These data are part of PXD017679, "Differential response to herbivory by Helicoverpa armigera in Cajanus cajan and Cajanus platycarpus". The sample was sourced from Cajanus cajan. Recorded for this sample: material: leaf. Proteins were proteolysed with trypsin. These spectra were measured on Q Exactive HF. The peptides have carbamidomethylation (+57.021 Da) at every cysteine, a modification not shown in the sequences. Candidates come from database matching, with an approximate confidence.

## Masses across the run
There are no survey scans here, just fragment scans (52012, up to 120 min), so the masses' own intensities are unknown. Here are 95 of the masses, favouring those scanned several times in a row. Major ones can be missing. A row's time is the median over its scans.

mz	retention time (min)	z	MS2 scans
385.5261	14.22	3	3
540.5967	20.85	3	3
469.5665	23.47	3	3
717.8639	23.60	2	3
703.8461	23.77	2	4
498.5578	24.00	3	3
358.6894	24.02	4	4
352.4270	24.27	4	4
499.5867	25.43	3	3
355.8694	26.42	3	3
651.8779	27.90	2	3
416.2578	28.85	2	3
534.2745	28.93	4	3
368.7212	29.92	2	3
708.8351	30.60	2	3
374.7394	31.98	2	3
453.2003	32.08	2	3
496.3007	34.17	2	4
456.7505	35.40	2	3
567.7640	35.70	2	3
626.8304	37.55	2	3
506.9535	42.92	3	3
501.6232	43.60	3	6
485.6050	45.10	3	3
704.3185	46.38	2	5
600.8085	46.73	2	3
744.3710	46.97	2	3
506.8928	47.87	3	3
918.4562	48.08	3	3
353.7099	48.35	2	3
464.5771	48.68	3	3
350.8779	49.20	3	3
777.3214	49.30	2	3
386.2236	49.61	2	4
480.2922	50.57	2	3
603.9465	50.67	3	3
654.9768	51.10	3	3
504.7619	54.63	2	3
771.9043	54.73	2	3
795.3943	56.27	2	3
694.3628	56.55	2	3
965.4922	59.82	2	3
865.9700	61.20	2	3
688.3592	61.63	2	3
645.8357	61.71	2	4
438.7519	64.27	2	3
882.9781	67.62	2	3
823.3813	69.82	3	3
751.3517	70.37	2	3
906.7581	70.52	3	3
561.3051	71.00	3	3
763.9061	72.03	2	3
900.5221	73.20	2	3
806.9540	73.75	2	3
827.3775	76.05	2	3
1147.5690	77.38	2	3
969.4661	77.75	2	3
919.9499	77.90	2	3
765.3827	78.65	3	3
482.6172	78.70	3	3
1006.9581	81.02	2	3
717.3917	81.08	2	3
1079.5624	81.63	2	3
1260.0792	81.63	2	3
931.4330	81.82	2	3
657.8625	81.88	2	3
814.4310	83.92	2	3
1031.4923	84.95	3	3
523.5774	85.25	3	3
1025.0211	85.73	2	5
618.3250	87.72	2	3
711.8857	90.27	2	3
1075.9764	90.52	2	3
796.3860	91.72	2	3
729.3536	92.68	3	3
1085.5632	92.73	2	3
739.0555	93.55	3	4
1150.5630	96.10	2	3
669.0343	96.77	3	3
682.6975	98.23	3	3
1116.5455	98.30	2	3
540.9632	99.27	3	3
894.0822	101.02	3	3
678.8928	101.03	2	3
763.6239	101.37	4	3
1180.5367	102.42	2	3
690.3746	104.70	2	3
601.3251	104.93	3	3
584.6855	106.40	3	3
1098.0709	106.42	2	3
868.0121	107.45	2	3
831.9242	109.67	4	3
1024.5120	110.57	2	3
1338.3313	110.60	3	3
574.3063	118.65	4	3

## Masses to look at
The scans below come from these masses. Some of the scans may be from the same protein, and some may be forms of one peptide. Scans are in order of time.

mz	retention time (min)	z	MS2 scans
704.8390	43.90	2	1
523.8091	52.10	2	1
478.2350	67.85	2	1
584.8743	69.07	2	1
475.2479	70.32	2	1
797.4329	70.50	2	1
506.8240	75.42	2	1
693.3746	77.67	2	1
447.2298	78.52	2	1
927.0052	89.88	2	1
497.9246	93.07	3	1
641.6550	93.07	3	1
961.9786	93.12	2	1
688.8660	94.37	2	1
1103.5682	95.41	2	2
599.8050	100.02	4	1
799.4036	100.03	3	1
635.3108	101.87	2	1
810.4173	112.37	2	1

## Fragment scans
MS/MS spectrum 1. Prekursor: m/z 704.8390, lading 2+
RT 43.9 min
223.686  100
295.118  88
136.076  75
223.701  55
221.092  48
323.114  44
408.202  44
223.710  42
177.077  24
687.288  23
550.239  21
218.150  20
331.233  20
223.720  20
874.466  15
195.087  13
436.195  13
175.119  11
Rank 1: YGAENNSDNILAK
Est. probability: 0.90
From: Rho guanine nucleotide exchange factor 6 (KK1_040675, A0A151R6E6)
Fragment ions: 218.150 [y2], 331.233 [y3], 874.466 [y8], 221.092 [b2], 136.076 [imm. Y]

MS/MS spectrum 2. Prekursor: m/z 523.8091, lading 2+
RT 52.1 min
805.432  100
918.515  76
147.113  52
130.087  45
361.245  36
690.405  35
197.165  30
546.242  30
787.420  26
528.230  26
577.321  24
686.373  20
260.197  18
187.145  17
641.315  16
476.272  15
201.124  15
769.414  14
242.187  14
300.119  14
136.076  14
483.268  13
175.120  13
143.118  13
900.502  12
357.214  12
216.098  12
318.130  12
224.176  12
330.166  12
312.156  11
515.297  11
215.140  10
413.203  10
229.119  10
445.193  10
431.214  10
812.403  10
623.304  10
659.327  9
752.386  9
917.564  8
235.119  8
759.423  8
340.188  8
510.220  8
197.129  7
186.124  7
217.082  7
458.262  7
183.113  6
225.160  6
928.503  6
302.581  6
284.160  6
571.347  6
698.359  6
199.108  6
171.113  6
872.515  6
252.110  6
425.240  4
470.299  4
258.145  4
Rank 1: KLDLTDTIK
Est. probability: 0.99
From: Protein kinase domain-containing protein (KK1_005003, A0A151TZG7)
Fragment ions: 147.113 [y1], 260.197 [y2], 361.245 [y3], 476.272 [y4], 577.321 [y5], 690.405 [y6], 805.432 [y7], 918.515 [y8], 242.187 [b2], 357.214 [b3], 470.299 [b4], 571.347 [b5], 686.373 [b6], 787.420 [b7], 900.502 [b8], 130.087 [y1-NH3], 458.262 [y4-H2O], 224.176 [b2-H2O], 225.160 [b2-NH3], 340.188 [b3-NH3], 769.414 [b7-H2O], 759.423 [a7], 872.515 [a8], 515.297 [prec-NH3++], 187.145 [internal LT-CO], 197.129 [internal LT-H2O], 201.124 [internal LD-CO], 215.140 [internal LT], 217.082 [internal TD], 229.119 [internal LD], 300.119 [internal TDT-H2O], 312.156 [internal DLT-H2O], 318.130 [internal TDT], 330.166 [internal DLT], 431.214 [internal LTDT], 445.193 [internal DLTD]

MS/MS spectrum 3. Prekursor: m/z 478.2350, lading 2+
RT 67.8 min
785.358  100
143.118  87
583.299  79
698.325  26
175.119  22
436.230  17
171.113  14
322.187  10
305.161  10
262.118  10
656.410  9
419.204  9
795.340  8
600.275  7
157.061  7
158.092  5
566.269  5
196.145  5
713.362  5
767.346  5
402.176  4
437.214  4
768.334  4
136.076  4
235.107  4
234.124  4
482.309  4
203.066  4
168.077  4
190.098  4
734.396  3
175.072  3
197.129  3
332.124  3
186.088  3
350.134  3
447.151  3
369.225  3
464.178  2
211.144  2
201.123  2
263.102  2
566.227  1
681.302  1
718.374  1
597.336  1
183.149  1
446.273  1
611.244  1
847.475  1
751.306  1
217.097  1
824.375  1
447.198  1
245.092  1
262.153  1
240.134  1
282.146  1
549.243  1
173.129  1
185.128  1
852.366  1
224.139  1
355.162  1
Rank 1: GLSDFNFR
Est. probability: 0.99
From: Protein kinase domain-containing protein (KK1_005003, A0A151TZG7)
Fragment ions: 175.119 [y1], 322.187 [y2], 436.230 [y3], 583.299 [y4], 698.325 [y5], 785.358 [y6], 171.113 [b2], 158.092 [y1-NH3], 305.161 [y2-NH3], 419.204 [y3-NH3], 566.269 [y4-NH3], 681.302 [y5-NH3], 767.346 [y6-H2O], 768.334 [y6-NH3], 240.134 [b3-H2O], 355.162 [b4-H2O], 143.118 [a2], 173.129 [internal LS-CO], 175.072 [internal SD-CO], 201.123 [internal LS], 203.066 [internal SD], 234.124 [internal FN-CO], 235.107 [internal DF-CO], 262.118 [internal FN], 263.102 [internal DF], 332.124 [internal SDF-H2O], 350.134 [internal SDF], 464.178 [internal SDFN]

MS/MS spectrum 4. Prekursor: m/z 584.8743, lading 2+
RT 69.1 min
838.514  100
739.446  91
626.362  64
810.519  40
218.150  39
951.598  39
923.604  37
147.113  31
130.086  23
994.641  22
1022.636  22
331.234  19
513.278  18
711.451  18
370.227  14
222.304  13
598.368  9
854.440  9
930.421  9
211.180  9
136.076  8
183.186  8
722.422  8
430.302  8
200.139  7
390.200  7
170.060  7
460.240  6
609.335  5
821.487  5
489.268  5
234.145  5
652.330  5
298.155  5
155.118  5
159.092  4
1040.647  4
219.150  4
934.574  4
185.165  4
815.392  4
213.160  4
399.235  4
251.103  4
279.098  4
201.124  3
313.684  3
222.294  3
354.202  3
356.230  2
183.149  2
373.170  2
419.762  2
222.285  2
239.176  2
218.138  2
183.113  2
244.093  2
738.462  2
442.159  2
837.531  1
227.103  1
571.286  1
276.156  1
Rank 1: RLENLIVLAK
Est. probability: 0.99
From: Protein kinase domain-containing protein (KK1_005003, A0A151TZG7)
Fragment ions: 147.113 [y1], 218.150 [y2], 331.234 [y3], 430.302 [y4], 399.235 [b3], 513.278 [b4], 626.362 [b5], 313.684 [b5++], 739.446 [b6], 370.227 [b6++], 838.514 [b7], 419.762 [b7++], 951.598 [b8], 1022.636 [b9], 130.086 [y1-NH3], 200.139 [y2-H2O], 201.124 [y2-NH3], 609.335 [b5-NH3], 722.422 [b6-NH3], 821.487 [b7-NH3], 934.574 [b8-NH3], 598.368 [a5], 711.451 [a6], 810.519 [a7], 923.604 [a8], 994.641 [a9], 185.165 [internal IV-CO], 213.160 [internal IV], 244.093 [internal EN]

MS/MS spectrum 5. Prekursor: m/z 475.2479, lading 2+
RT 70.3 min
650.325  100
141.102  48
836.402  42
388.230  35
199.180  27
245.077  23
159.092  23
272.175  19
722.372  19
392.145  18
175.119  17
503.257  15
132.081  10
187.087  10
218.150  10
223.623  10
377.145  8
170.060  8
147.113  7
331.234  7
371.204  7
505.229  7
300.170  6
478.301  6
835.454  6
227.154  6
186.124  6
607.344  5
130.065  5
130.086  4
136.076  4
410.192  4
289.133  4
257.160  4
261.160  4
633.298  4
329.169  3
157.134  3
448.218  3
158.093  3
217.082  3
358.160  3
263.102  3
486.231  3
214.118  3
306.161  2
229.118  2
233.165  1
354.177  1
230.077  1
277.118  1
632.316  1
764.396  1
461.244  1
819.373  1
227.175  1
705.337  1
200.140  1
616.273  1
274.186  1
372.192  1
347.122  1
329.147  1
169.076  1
Rank 1: IWFDNVR
Est. probability: 0.99
From: acyl-CoA oxidase (KK1_025057, A0A151SDZ7)
Fragment ions: 175.119 [y1], 274.186 [y2], 388.230 [y3], 503.257 [y4], 650.325 [y5], 836.402 [y6], 300.170 [b2], 158.093 [y1-NH3], 257.160 [y2-NH3], 371.204 [y3-NH3], 486.231 [y4-NH3], 632.316 [y5-H2O], 633.298 [y5-NH3], 819.373 [y6-NH3], 410.192 [y6-NH3++], 272.175 [a2], 186.124 [internal NV-CO], 214.118 [internal NV], 230.077 [internal DN], 263.102 [internal FD], 329.147 [internal DNV], 377.145 [internal FDN], 159.092 [imm. W]

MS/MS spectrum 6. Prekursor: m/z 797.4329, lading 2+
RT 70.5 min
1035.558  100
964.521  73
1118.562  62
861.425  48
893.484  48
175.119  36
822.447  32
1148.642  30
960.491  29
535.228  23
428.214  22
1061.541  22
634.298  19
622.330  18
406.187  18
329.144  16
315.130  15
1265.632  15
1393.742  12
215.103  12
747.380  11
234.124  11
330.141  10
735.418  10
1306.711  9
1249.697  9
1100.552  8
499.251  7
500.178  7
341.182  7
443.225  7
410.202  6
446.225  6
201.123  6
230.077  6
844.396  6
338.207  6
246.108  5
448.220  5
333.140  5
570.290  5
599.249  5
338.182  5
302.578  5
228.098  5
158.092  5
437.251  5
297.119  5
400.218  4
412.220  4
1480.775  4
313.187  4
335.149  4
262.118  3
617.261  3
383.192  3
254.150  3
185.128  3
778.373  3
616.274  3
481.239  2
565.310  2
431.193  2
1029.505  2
Rank 1: ISSGTIAAASLGQVYR
Est. probability: 0.99
From: Protein kinase domain-containing protein (KK1_005003, A0A151TZG7)
Fragment ions: 175.119 [y1], 338.182 [y2], 437.251 [y3], 565.310 [y4], 622.330 [y5], 735.418 [y6], 822.447 [y7], 893.484 [y8], 964.521 [y9], 1035.558 [y10], 1148.642 [y11], 1249.697 [y12], 1306.711 [y13], 1393.742 [y14], 1480.775 [y15], 201.123 [b2], 446.225 [b5], 158.092 [y1-NH3], 428.214 [b5-H2O], 185.128 [internal IA], 228.098 [internal SGT-H2O], 246.108 [internal SGT], 333.140 [internal SSGT], 448.220 [internal GQVY]

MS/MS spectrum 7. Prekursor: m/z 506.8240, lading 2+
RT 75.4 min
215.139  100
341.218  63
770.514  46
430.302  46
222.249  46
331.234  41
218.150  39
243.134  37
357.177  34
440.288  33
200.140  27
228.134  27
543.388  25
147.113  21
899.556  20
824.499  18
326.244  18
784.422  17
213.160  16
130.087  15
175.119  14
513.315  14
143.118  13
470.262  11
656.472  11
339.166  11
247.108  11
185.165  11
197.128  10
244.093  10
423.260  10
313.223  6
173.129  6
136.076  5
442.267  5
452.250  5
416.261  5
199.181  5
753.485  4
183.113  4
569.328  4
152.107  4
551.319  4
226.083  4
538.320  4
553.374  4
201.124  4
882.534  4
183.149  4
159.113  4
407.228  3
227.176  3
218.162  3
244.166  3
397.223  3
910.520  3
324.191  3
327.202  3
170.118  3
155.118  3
Compared with scan 4, the neutral mass is about 156.10 Da lighter. The peaks in common include scan 4's y1, y2, y3 and y4. Moved by the same mass: scan 4's b3 to 243.134 (b2 here), b4 to 357.177 (b3 here), b5 to 470.262 (b4 here).
Rank 1: LENLIVLAK
Est. probability: 0.99
From: Protein kinase domain-containing protein (KK1_005003, A0A151TZG7)
Fragment ions: 147.113 [y1], 218.150 [y2], 331.234 [y3], 430.302 [y4], 543.388 [y5], 656.472 [y6], 770.514 [y7], 899.556 [y8], 243.134 [b2], 357.177 [b3], 470.262 [b4], 130.087 [y1-NH3], 200.140 [y2-H2O], 201.124 [y2-NH3], 313.223 [y3-H2O], 753.485 [y7-NH3], 882.534 [y8-NH3], 339.166 [b3-H2O], 452.250 [b4-H2O], 215.139 [a2], 442.267 [a4], 185.165 [internal IV-CO], 199.181 [internal LI-CO], 213.160 [internal IV], 226.083 [internal EN-H2O], 227.176 [internal LI], 228.134 [internal NL], 244.093 [internal EN], 326.244 [internal LIV], 341.218 [internal NLI], 440.288 [internal NLIV]

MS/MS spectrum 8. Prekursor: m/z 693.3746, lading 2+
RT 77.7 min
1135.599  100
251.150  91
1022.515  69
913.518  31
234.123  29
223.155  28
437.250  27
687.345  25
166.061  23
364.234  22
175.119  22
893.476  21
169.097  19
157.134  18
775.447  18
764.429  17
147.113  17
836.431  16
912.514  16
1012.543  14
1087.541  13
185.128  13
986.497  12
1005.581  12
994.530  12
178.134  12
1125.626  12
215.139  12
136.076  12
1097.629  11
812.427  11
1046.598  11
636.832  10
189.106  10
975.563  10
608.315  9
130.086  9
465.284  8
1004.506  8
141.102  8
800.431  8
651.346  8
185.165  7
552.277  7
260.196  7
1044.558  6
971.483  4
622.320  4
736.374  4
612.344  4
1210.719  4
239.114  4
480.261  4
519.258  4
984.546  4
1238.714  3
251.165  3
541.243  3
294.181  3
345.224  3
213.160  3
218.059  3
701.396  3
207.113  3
Rank 1: LHIEELVDVYR
Est. probability: 0.99
From: Protein kinase domain-containing protein (KK1_005003, A0A151TZG7)
Fragment ions: 175.119 [y1], 437.250 [y3], 552.277 [y4], 651.346 [y5], 764.429 [y6], 893.476 [y7], 1022.515 [y8], 1135.599 [y9], 636.832 [y10++], 251.150 [b2], 364.234 [b3], 622.320 [b5], 1004.506 [y8-H2O], 223.155 [a2], 185.165 [internal LV-CO], 213.160 [internal LV], 136.076 [imm. Y]
Apparently also in the isolation window: AIITGELPAGWEK, 2+, precursor 692.88. Ions: 147.113 [y1], 185.128 [b2], 519.258 [y4], 687.345 [y6], 800.431 [y7], 986.497 [y9], 1087.541 [y10]

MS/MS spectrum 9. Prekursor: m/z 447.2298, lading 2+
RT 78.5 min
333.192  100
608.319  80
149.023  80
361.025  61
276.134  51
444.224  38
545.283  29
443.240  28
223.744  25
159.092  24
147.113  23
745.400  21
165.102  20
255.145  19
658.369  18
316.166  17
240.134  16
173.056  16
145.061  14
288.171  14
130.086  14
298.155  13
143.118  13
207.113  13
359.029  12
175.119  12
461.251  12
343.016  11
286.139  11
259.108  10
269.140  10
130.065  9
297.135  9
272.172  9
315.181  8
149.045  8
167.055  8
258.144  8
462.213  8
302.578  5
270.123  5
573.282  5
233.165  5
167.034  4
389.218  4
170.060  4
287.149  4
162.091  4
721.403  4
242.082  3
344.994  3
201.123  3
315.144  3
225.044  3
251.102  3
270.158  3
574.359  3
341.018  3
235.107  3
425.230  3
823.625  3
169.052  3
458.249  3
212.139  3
Rank 1: DGLFQWK
Est. probability: 0.99
From: Protein kinase domain-containing protein (KK1_005003, A0A151TZG7)
Fragment ions: 147.113 [y1], 333.192 [y2], 461.251 [y3], 608.319 [y4], 721.403 [y5], 173.056 [b2], 286.139 [b3], 130.086 [y1-NH3], 315.181 [y2-H2O], 316.166 [y2-NH3], 443.240 [y3-H2O], 444.224 [y3-NH3], 145.061 [a2], 258.144 [a3], 389.218 [internal LFQ], 462.213 [internal FQW], 159.092 [imm. W]

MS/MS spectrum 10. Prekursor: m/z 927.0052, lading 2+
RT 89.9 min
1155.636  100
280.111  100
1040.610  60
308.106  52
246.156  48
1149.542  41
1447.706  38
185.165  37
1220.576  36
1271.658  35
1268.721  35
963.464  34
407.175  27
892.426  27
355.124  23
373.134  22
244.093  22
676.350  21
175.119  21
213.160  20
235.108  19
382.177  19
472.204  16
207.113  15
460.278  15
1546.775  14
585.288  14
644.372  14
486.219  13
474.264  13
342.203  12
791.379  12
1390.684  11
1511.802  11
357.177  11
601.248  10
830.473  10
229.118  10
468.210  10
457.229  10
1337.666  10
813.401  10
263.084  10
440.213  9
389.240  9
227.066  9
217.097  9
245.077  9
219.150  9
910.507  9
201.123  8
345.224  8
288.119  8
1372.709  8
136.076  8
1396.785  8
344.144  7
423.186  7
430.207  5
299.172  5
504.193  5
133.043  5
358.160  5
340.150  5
Rank 1: LVEDQIDIPSVAVEVAR
Est. probability: 0.99
From: Protein kinase domain-containing protein (KK1_005003, A0A151TZG7)
Fragment ions: 175.119 [y1], 246.156 [y2], 345.224 [y3], 474.264 [y4], 644.372 [y6], 830.473 [y8], 1040.610 [y10], 1155.636 [y11], 1268.721 [y12], 1396.785 [y13], 1511.802 [y14], 213.160 [b2], 342.203 [b3], 457.229 [b4], 585.288 [b5], 813.401 [b7], 910.507 [y9-NH3], 185.165 [a2], 344.144 [internal VED], 355.124 [internal EDQ-H2O], 357.177 [internal DQI], 373.134 [internal EDQ], 472.204 [internal VEDQ], 486.219 [internal EDQI]

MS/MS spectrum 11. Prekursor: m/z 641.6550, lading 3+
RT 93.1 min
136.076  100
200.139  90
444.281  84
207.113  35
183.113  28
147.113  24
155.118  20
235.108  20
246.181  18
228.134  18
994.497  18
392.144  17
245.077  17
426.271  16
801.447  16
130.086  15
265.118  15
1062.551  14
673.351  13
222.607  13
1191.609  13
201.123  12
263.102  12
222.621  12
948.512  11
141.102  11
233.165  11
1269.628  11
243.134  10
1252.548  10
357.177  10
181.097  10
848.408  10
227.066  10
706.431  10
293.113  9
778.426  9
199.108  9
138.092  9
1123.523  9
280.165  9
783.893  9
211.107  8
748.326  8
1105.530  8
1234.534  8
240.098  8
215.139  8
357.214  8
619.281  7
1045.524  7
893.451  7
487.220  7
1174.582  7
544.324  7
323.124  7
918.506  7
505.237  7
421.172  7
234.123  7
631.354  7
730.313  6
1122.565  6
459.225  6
Rank 1: NLEDFLENFKNDPTVK
Est. probability: 0.99
From: Protein kinase domain-containing protein (KK1_005003, A0A151TZG7)
Fragment ions: 147.113 [y1], 246.181 [y2], 444.281 [y4], 673.351 [y6], 801.447 [y7], 948.512 [y8], 1062.551 [y9], 1191.609 [y10], 783.893 [y13++], 848.408 [y14++], 228.134 [b2], 357.177 [b3], 130.086 [y1-NH3], 426.271 [y4-H2O], 1045.524 [y9-NH3], 1174.582 [y10-NH3], 211.107 [b2-NH3], 200.139 [a2], 181.097 [internal PT-H2O], 183.113 [internal TV-H2O], 199.108 [internal PT], 201.123 [internal TV], 215.139 [internal LE-CO], 227.066 [internal ED-H2O], 235.108 [internal DF-CO], 243.134 [internal LE], 245.077 [internal ED], 263.102 [internal DF], 392.144 [internal EDF], 505.237 [internal FKND]

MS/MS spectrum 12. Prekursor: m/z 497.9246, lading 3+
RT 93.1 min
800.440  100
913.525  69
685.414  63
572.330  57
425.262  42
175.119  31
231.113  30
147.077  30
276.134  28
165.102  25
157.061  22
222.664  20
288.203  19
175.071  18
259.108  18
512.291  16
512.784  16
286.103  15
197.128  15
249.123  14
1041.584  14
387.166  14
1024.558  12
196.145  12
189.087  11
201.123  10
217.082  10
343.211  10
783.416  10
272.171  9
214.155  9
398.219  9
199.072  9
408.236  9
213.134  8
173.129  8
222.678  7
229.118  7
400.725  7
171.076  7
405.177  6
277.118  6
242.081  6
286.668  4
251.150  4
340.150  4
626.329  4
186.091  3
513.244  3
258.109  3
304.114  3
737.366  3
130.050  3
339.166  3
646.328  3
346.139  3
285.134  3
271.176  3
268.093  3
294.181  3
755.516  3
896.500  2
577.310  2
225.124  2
Rank 1: SSEFQIDLFHLR
Est. probability: 0.99
From: acyl-CoA oxidase (KK1_025057, A0A151SDZ7)
Fragment ions: 175.119 [y1], 288.203 [y2], 425.262 [y3], 213.134 [y3++], 572.330 [y4], 286.668 [y4++], 685.414 [y5], 343.211 [y5++], 800.440 [y6], 400.725 [y6++], 913.525 [y7], 1041.584 [y8], 175.071 [b2], 304.114 [b3], 271.176 [y2-NH3], 408.236 [y3-NH3], 783.416 [y6-NH3], 896.500 [y7-NH3], 1024.558 [y8-NH3], 512.291 [y8-H2O++], 512.784 [y8-NH3++], 157.061 [b2-H2O], 286.103 [b3-H2O], 147.077 [a2], 189.087 [internal SE-CO], 199.072 [internal SE-H2O], 201.123 [internal ID-CO], 217.082 [internal SE], 229.118 [internal ID], 249.123 [internal EF-CO], 251.150 [internal HL], 259.108 [internal EF-H2O], 276.134 [internal FQ], 277.118 [internal EF], 285.134 [internal FH], 387.166 [internal EFQ-H2O], 398.219 [internal LFH], 405.177 [internal EFQ], 513.244 [internal DLFH]

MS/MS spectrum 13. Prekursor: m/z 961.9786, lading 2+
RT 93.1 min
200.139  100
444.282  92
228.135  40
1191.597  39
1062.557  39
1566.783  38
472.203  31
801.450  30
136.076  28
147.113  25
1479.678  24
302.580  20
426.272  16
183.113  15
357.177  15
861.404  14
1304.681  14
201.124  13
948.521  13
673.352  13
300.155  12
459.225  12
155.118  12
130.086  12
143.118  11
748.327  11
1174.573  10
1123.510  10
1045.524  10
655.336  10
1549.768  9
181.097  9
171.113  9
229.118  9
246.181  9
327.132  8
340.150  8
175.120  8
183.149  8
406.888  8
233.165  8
Same neutral mass as scan 11, at another charge and at about the same time. The peaks in common include that scan's y1, y2, y4, y6, y7, y8, y9 and y10.
Rank 1: NLEDFLENFKNDPTVK
Est. probability: 0.99
From: Protein kinase domain-containing protein (KK1_005003, A0A151TZG7)
Fragment ions: 147.113 [y1], 246.181 [y2], 444.282 [y4], 673.352 [y6], 801.450 [y7], 948.521 [y8], 1062.557 [y9], 1191.597 [y10], 1304.681 [y11], 1566.783 [y13], 228.135 [b2], 357.177 [b3], 472.203 [b4], 861.404 [b7], 1479.678 [b12], 130.086 [y1-NH3], 426.272 [y4-H2O], 655.336 [y6-H2O], 1045.524 [y9-NH3], 1174.573 [y10-NH3], 1549.768 [y13-NH3], 340.150 [b3-NH3], 200.139 [a2], 183.113 [internal TV-H2O], 201.124 [internal TV], 327.132 [internal NDP]

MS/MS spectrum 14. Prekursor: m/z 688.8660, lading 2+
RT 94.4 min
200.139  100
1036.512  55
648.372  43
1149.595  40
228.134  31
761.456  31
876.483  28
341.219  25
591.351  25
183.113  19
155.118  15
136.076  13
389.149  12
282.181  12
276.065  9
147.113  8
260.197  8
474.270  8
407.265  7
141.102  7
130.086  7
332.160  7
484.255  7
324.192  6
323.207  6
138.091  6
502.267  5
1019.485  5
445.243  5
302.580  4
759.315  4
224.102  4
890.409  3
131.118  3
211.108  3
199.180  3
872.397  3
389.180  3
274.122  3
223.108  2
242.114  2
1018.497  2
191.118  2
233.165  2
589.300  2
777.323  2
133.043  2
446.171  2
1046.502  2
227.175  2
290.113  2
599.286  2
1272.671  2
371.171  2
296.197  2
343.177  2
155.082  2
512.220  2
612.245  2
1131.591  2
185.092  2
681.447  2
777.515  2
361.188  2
Rank 1: NLLCDLGPSFIK
Est. probability: 0.99
From: Protein kinase domain-containing protein (KK1_005003, A0A151TZG7)
Fragment ions: 147.113 [y1], 260.197 [y2], 407.265 [y3], 591.351 [y5], 648.372 [y6], 761.456 [y7], 876.483 [y8], 1036.512 [y9], 1149.595 [y10], 228.134 [b2], 341.219 [b3], 130.086 [y1-NH3], 1018.497 [y9-H2O], 1019.485 [y9-NH3], 1131.591 [y10-H2O], 211.108 [b2-NH3], 323.207 [b3-H2O], 324.192 [b3-NH3], 200.139 [a2], 155.082 [internal GP], 185.092 [internal PS], 199.180 [internal LL-CO], 224.102 [internal GPS-H2O], 227.175 [internal LL], 242.114 [internal GPS], 274.122 [internal LC], 276.065 [internal CD], 332.160 [internal PSF], 389.149 [internal LCD], 389.180 [internal GPSF], 445.243 [internal PSFI], 446.171 [internal CDLG], 133.043 [imm. C(cam)]

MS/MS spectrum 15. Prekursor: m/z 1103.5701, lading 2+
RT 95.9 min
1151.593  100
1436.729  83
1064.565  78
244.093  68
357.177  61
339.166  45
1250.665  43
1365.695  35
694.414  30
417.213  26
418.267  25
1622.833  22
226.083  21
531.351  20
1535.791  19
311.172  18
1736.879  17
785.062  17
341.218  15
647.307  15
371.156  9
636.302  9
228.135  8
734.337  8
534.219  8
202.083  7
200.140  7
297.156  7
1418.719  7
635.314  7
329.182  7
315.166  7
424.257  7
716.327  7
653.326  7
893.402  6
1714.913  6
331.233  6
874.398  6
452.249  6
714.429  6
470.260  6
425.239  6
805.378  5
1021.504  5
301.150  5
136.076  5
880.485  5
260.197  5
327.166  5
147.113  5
Rank 1: ENLLNSVADVSPSGEYLSAIK
Est. probability: 0.99
From: acyl-CoA oxidase (KK1_025057, A0A151SDZ7)
Fragment ions: 147.113 [y1], 260.197 [y2], 331.233 [y3], 418.267 [y4], 531.351 [y5], 694.414 [y6], 880.485 [y8], 1064.565 [y10], 1151.593 [y11], 1250.665 [y12], 1365.695 [y13], 1436.729 [y14], 1535.791 [y15], 1622.833 [y16], 1736.879 [y17], 244.093 [b2], 357.177 [b3], 470.260 [b4], 1418.719 [y14-H2O], 226.083 [b2-H2O], 339.166 [b3-H2O], 452.249 [b4-H2O], 653.326 [b6-H2O], 329.182 [a3], 200.140 [internal NL-CO], 202.083 [internal NS], 228.135 [internal NL], 297.156 [internal LNS-H2O], 301.150 [internal NSV], 315.166 [internal LNS], 341.218 [internal NLL], 371.156 [internal PSGE], 534.219 [internal PSGEY], 647.307 [internal PSGEYL], 136.076 [imm. Y]

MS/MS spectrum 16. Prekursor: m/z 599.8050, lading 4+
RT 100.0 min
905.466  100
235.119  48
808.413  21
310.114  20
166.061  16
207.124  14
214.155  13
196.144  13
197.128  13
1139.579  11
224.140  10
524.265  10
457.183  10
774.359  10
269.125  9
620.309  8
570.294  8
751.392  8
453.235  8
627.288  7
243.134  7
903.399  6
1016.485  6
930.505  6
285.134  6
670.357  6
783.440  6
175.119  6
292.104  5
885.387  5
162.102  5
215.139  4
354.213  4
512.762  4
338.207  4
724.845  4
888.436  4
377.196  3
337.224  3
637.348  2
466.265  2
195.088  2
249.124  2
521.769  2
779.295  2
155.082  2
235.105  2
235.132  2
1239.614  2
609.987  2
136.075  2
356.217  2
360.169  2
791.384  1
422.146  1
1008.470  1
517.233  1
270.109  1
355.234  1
Rank 1: QLLEFGLFHGDPHPGNIFAMR
Est. probability: 0.99
From: Protein kinase domain-containing protein (KK1_005003, A0A151TZG7)
Fragment ions: 175.119 [y1], 377.196 [y3], 524.265 [y4], 637.348 [y5], 751.392 [y6], 808.413 [y7], 905.466 [y8], 453.235 [y8++], 521.769 [y9++], 1139.579 [y10], 570.294 [y10++], 724.845 [y13++], 355.234 [b3], 360.169 [y3-NH3], 791.384 [y7-NH3], 888.436 [y8-NH3], 224.140 [b2-H2O], 337.224 [b3-H2O], 338.207 [b3-NH3], 466.265 [b4-H2O], 670.357 [b6-H2O], 783.440 [b7-H2O], 930.505 [b8-H2O], 1239.614 [b11-H2O], 620.309 [b11-H2O++], 214.155 [a2], 155.082 [internal PG], 195.088 [internal HG], 207.124 [internal PH-CO], 215.139 [internal LE-CO], 235.119 [internal PH], 243.134 [internal LE], 269.125 [internal PGN], 270.109 [internal GDP], 285.134 [internal FH], 310.114 [internal HGD], 356.217 [internal LLE], 457.183 [internal FHGD]

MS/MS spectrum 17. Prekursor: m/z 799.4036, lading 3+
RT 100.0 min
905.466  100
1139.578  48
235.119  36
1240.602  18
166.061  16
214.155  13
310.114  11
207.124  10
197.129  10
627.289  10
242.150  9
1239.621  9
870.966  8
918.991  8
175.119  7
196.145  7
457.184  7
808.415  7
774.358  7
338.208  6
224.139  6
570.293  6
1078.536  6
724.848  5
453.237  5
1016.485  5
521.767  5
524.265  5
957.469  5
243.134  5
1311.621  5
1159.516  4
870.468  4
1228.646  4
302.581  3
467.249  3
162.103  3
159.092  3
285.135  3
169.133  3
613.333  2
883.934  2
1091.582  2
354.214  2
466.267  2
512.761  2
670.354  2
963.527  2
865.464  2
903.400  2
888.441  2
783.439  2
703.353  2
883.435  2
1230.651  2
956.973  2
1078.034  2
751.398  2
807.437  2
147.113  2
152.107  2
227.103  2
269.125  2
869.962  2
Same neutral mass as scan 16, at another charge and at about the same time. Shared peaks include that scan's y6, y7, y8, y8++, y9++, y10, y10++ and y13++.
Rank 1: QLLEFGLFHGDPHPGNIFAMR
Est. probability: 0.99
From: Protein kinase domain-containing protein (KK1_005003, A0A151TZG7)
Fragment ions: 175.119 [y1], 524.265 [y4], 751.398 [y6], 808.415 [y7], 905.466 [y8], 453.237 [y8++], 521.767 [y9++], 1139.578 [y10], 570.293 [y10++], 1311.621 [y12], 724.848 [y13++], 883.435 [y16++], 956.973 [y17++], 1078.034 [y19++], 242.150 [b2], 888.441 [y8-NH3], 224.139 [b2-H2O], 338.208 [b3-NH3], 466.267 [b4-H2O], 467.249 [b4-NH3], 613.333 [b5-H2O], 670.354 [b6-H2O], 783.439 [b7-H2O], 1239.621 [b11-H2O], 1240.602 [b11-NH3], 214.155 [a2], 207.124 [internal PH-CO], 235.119 [internal PH], 243.134 [internal LE], 269.125 [internal PGN], 285.135 [internal FH], 310.114 [internal HGD], 457.184 [internal FHGD], 883.934 [y16++ 13C]

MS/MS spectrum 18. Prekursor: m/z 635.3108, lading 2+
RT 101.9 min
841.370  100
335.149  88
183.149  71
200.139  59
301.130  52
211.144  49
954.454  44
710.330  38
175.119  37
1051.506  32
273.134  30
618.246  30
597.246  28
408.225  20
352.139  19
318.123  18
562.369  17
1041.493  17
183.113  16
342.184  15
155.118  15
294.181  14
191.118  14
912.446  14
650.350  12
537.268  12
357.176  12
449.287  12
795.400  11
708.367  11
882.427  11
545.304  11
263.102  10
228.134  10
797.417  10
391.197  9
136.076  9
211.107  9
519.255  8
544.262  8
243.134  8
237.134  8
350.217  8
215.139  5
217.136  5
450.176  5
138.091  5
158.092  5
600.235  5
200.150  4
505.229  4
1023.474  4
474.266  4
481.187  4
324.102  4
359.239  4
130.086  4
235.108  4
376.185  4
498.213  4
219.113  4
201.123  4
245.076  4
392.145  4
Rank 1: NLEDFLENFK selected as M+1
Est. probability: 0.99
From: Protein kinase domain-containing protein (KK1_005003, A0A151TZG7)
Fragment ions: 294.181 [y2], 408.225 [y3], 537.268 [y4], 650.350 [y5], 797.417 [y6], 912.446 [y7], 1041.493 [y8], 228.134 [b2], 357.176 [b3], 130.086 [y1-NH3], 391.197 [y3-NH3], 519.255 [y4-H2O], 1023.474 [y8-H2O], 211.107 [b2-NH3], 200.139 [a2]

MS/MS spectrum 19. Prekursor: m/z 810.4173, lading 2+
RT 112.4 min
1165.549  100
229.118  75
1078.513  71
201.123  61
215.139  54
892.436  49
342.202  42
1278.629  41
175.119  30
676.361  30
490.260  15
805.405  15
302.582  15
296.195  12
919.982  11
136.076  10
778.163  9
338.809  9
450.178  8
Rank 1: DLLLSWSESVLSDR
Est. probability: 0.99
From: Protein kinase domain-containing protein (KK1_005003, A0A151TZG7)
Fragment ions: 175.119 [y1], 490.260 [y4], 676.361 [y6], 805.405 [y7], 892.436 [y8], 1078.513 [y9], 1165.549 [y10], 1278.629 [y11], 229.118 [b2], 342.202 [b3], 201.123 [a2]

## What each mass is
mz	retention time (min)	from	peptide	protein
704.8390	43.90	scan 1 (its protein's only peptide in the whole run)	YGAENNSDNILAK	Rho guanine nucleotide exchange factor 6 (A0A151R6E6) (rests on one peptide)
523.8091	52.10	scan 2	KLDLTDTIK	Protein kinase domain-containing protein (A0A151TZG7)
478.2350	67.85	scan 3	GLSDFNFR	Protein kinase domain-containing protein (A0A151TZG7)
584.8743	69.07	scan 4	RLENLIVLAK	Protein kinase domain-containing protein (A0A151TZG7)
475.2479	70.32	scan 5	IWFDNVR	acyl-CoA oxidase (A0A151SDZ7)
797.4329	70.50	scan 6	ISSGTIAAASLGQVYR	Protein kinase domain-containing protein (A0A151TZG7)
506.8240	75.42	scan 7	LENLIVLAK	Protein kinase domain-containing protein (A0A151TZG7)
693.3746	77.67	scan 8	LHIEELVDVYR	Protein kinase domain-containing protein (A0A151TZG7)
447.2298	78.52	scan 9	DGLFQWK	Protein kinase domain-containing protein (A0A151TZG7)
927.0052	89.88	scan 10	LVEDQIDIPSVAVEVAR	Protein kinase domain-containing protein (A0A151TZG7)
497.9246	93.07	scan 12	SSEFQIDLFHLR	acyl-CoA oxidase (A0A151SDZ7)
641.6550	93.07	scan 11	NLEDFLENFKNDPTVK	Protein kinase domain-containing protein (A0A151TZG7)
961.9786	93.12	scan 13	NLEDFLENFKNDPTVK	Protein kinase domain-containing protein (A0A151TZG7)
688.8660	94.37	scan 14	NLLCDLGPSFIK	Protein kinase domain-containing protein (A0A151TZG7)
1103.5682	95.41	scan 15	ENLLNSVADVSPSGEYLSAIK	acyl-CoA oxidase (A0A151SDZ7)
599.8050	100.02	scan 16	QLLEFGLFHGDPHPGNIFAMR	Protein kinase domain-containing protein (A0A151TZG7)
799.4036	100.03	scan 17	QLLEFGLFHGDPHPGNIFAMR	Protein kinase domain-containing protein (A0A151TZG7)
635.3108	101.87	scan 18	NLEDFLENFK selected as M+1	Protein kinase domain-containing protein (A0A151TZG7)
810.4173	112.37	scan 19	DLLLSWSESVLSDR	Protein kinase domain-containing protein (A0A151TZG7)

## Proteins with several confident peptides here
- Scans 2, 3, 4, 6, 7, 8, 9, 10, 11, 13, 14, 16, 17, 18 and 19: 13 peptides of Protein kinase domain-containing protein (KK1_005003, A0A151TZG7). These scans cover residues 143-154, 208-223, 295-310, 361-381, 453-460, 583-599, 627-635, 661-688 and 696-709 of its 709 residues.
- Scans 5, 12 and 15: 3 peptides of acyl-CoA oxidase (KK1_025057, A0A151SDZ7). These scans cover residues 161-167, 171-191 and 394-405 of its 514 residues.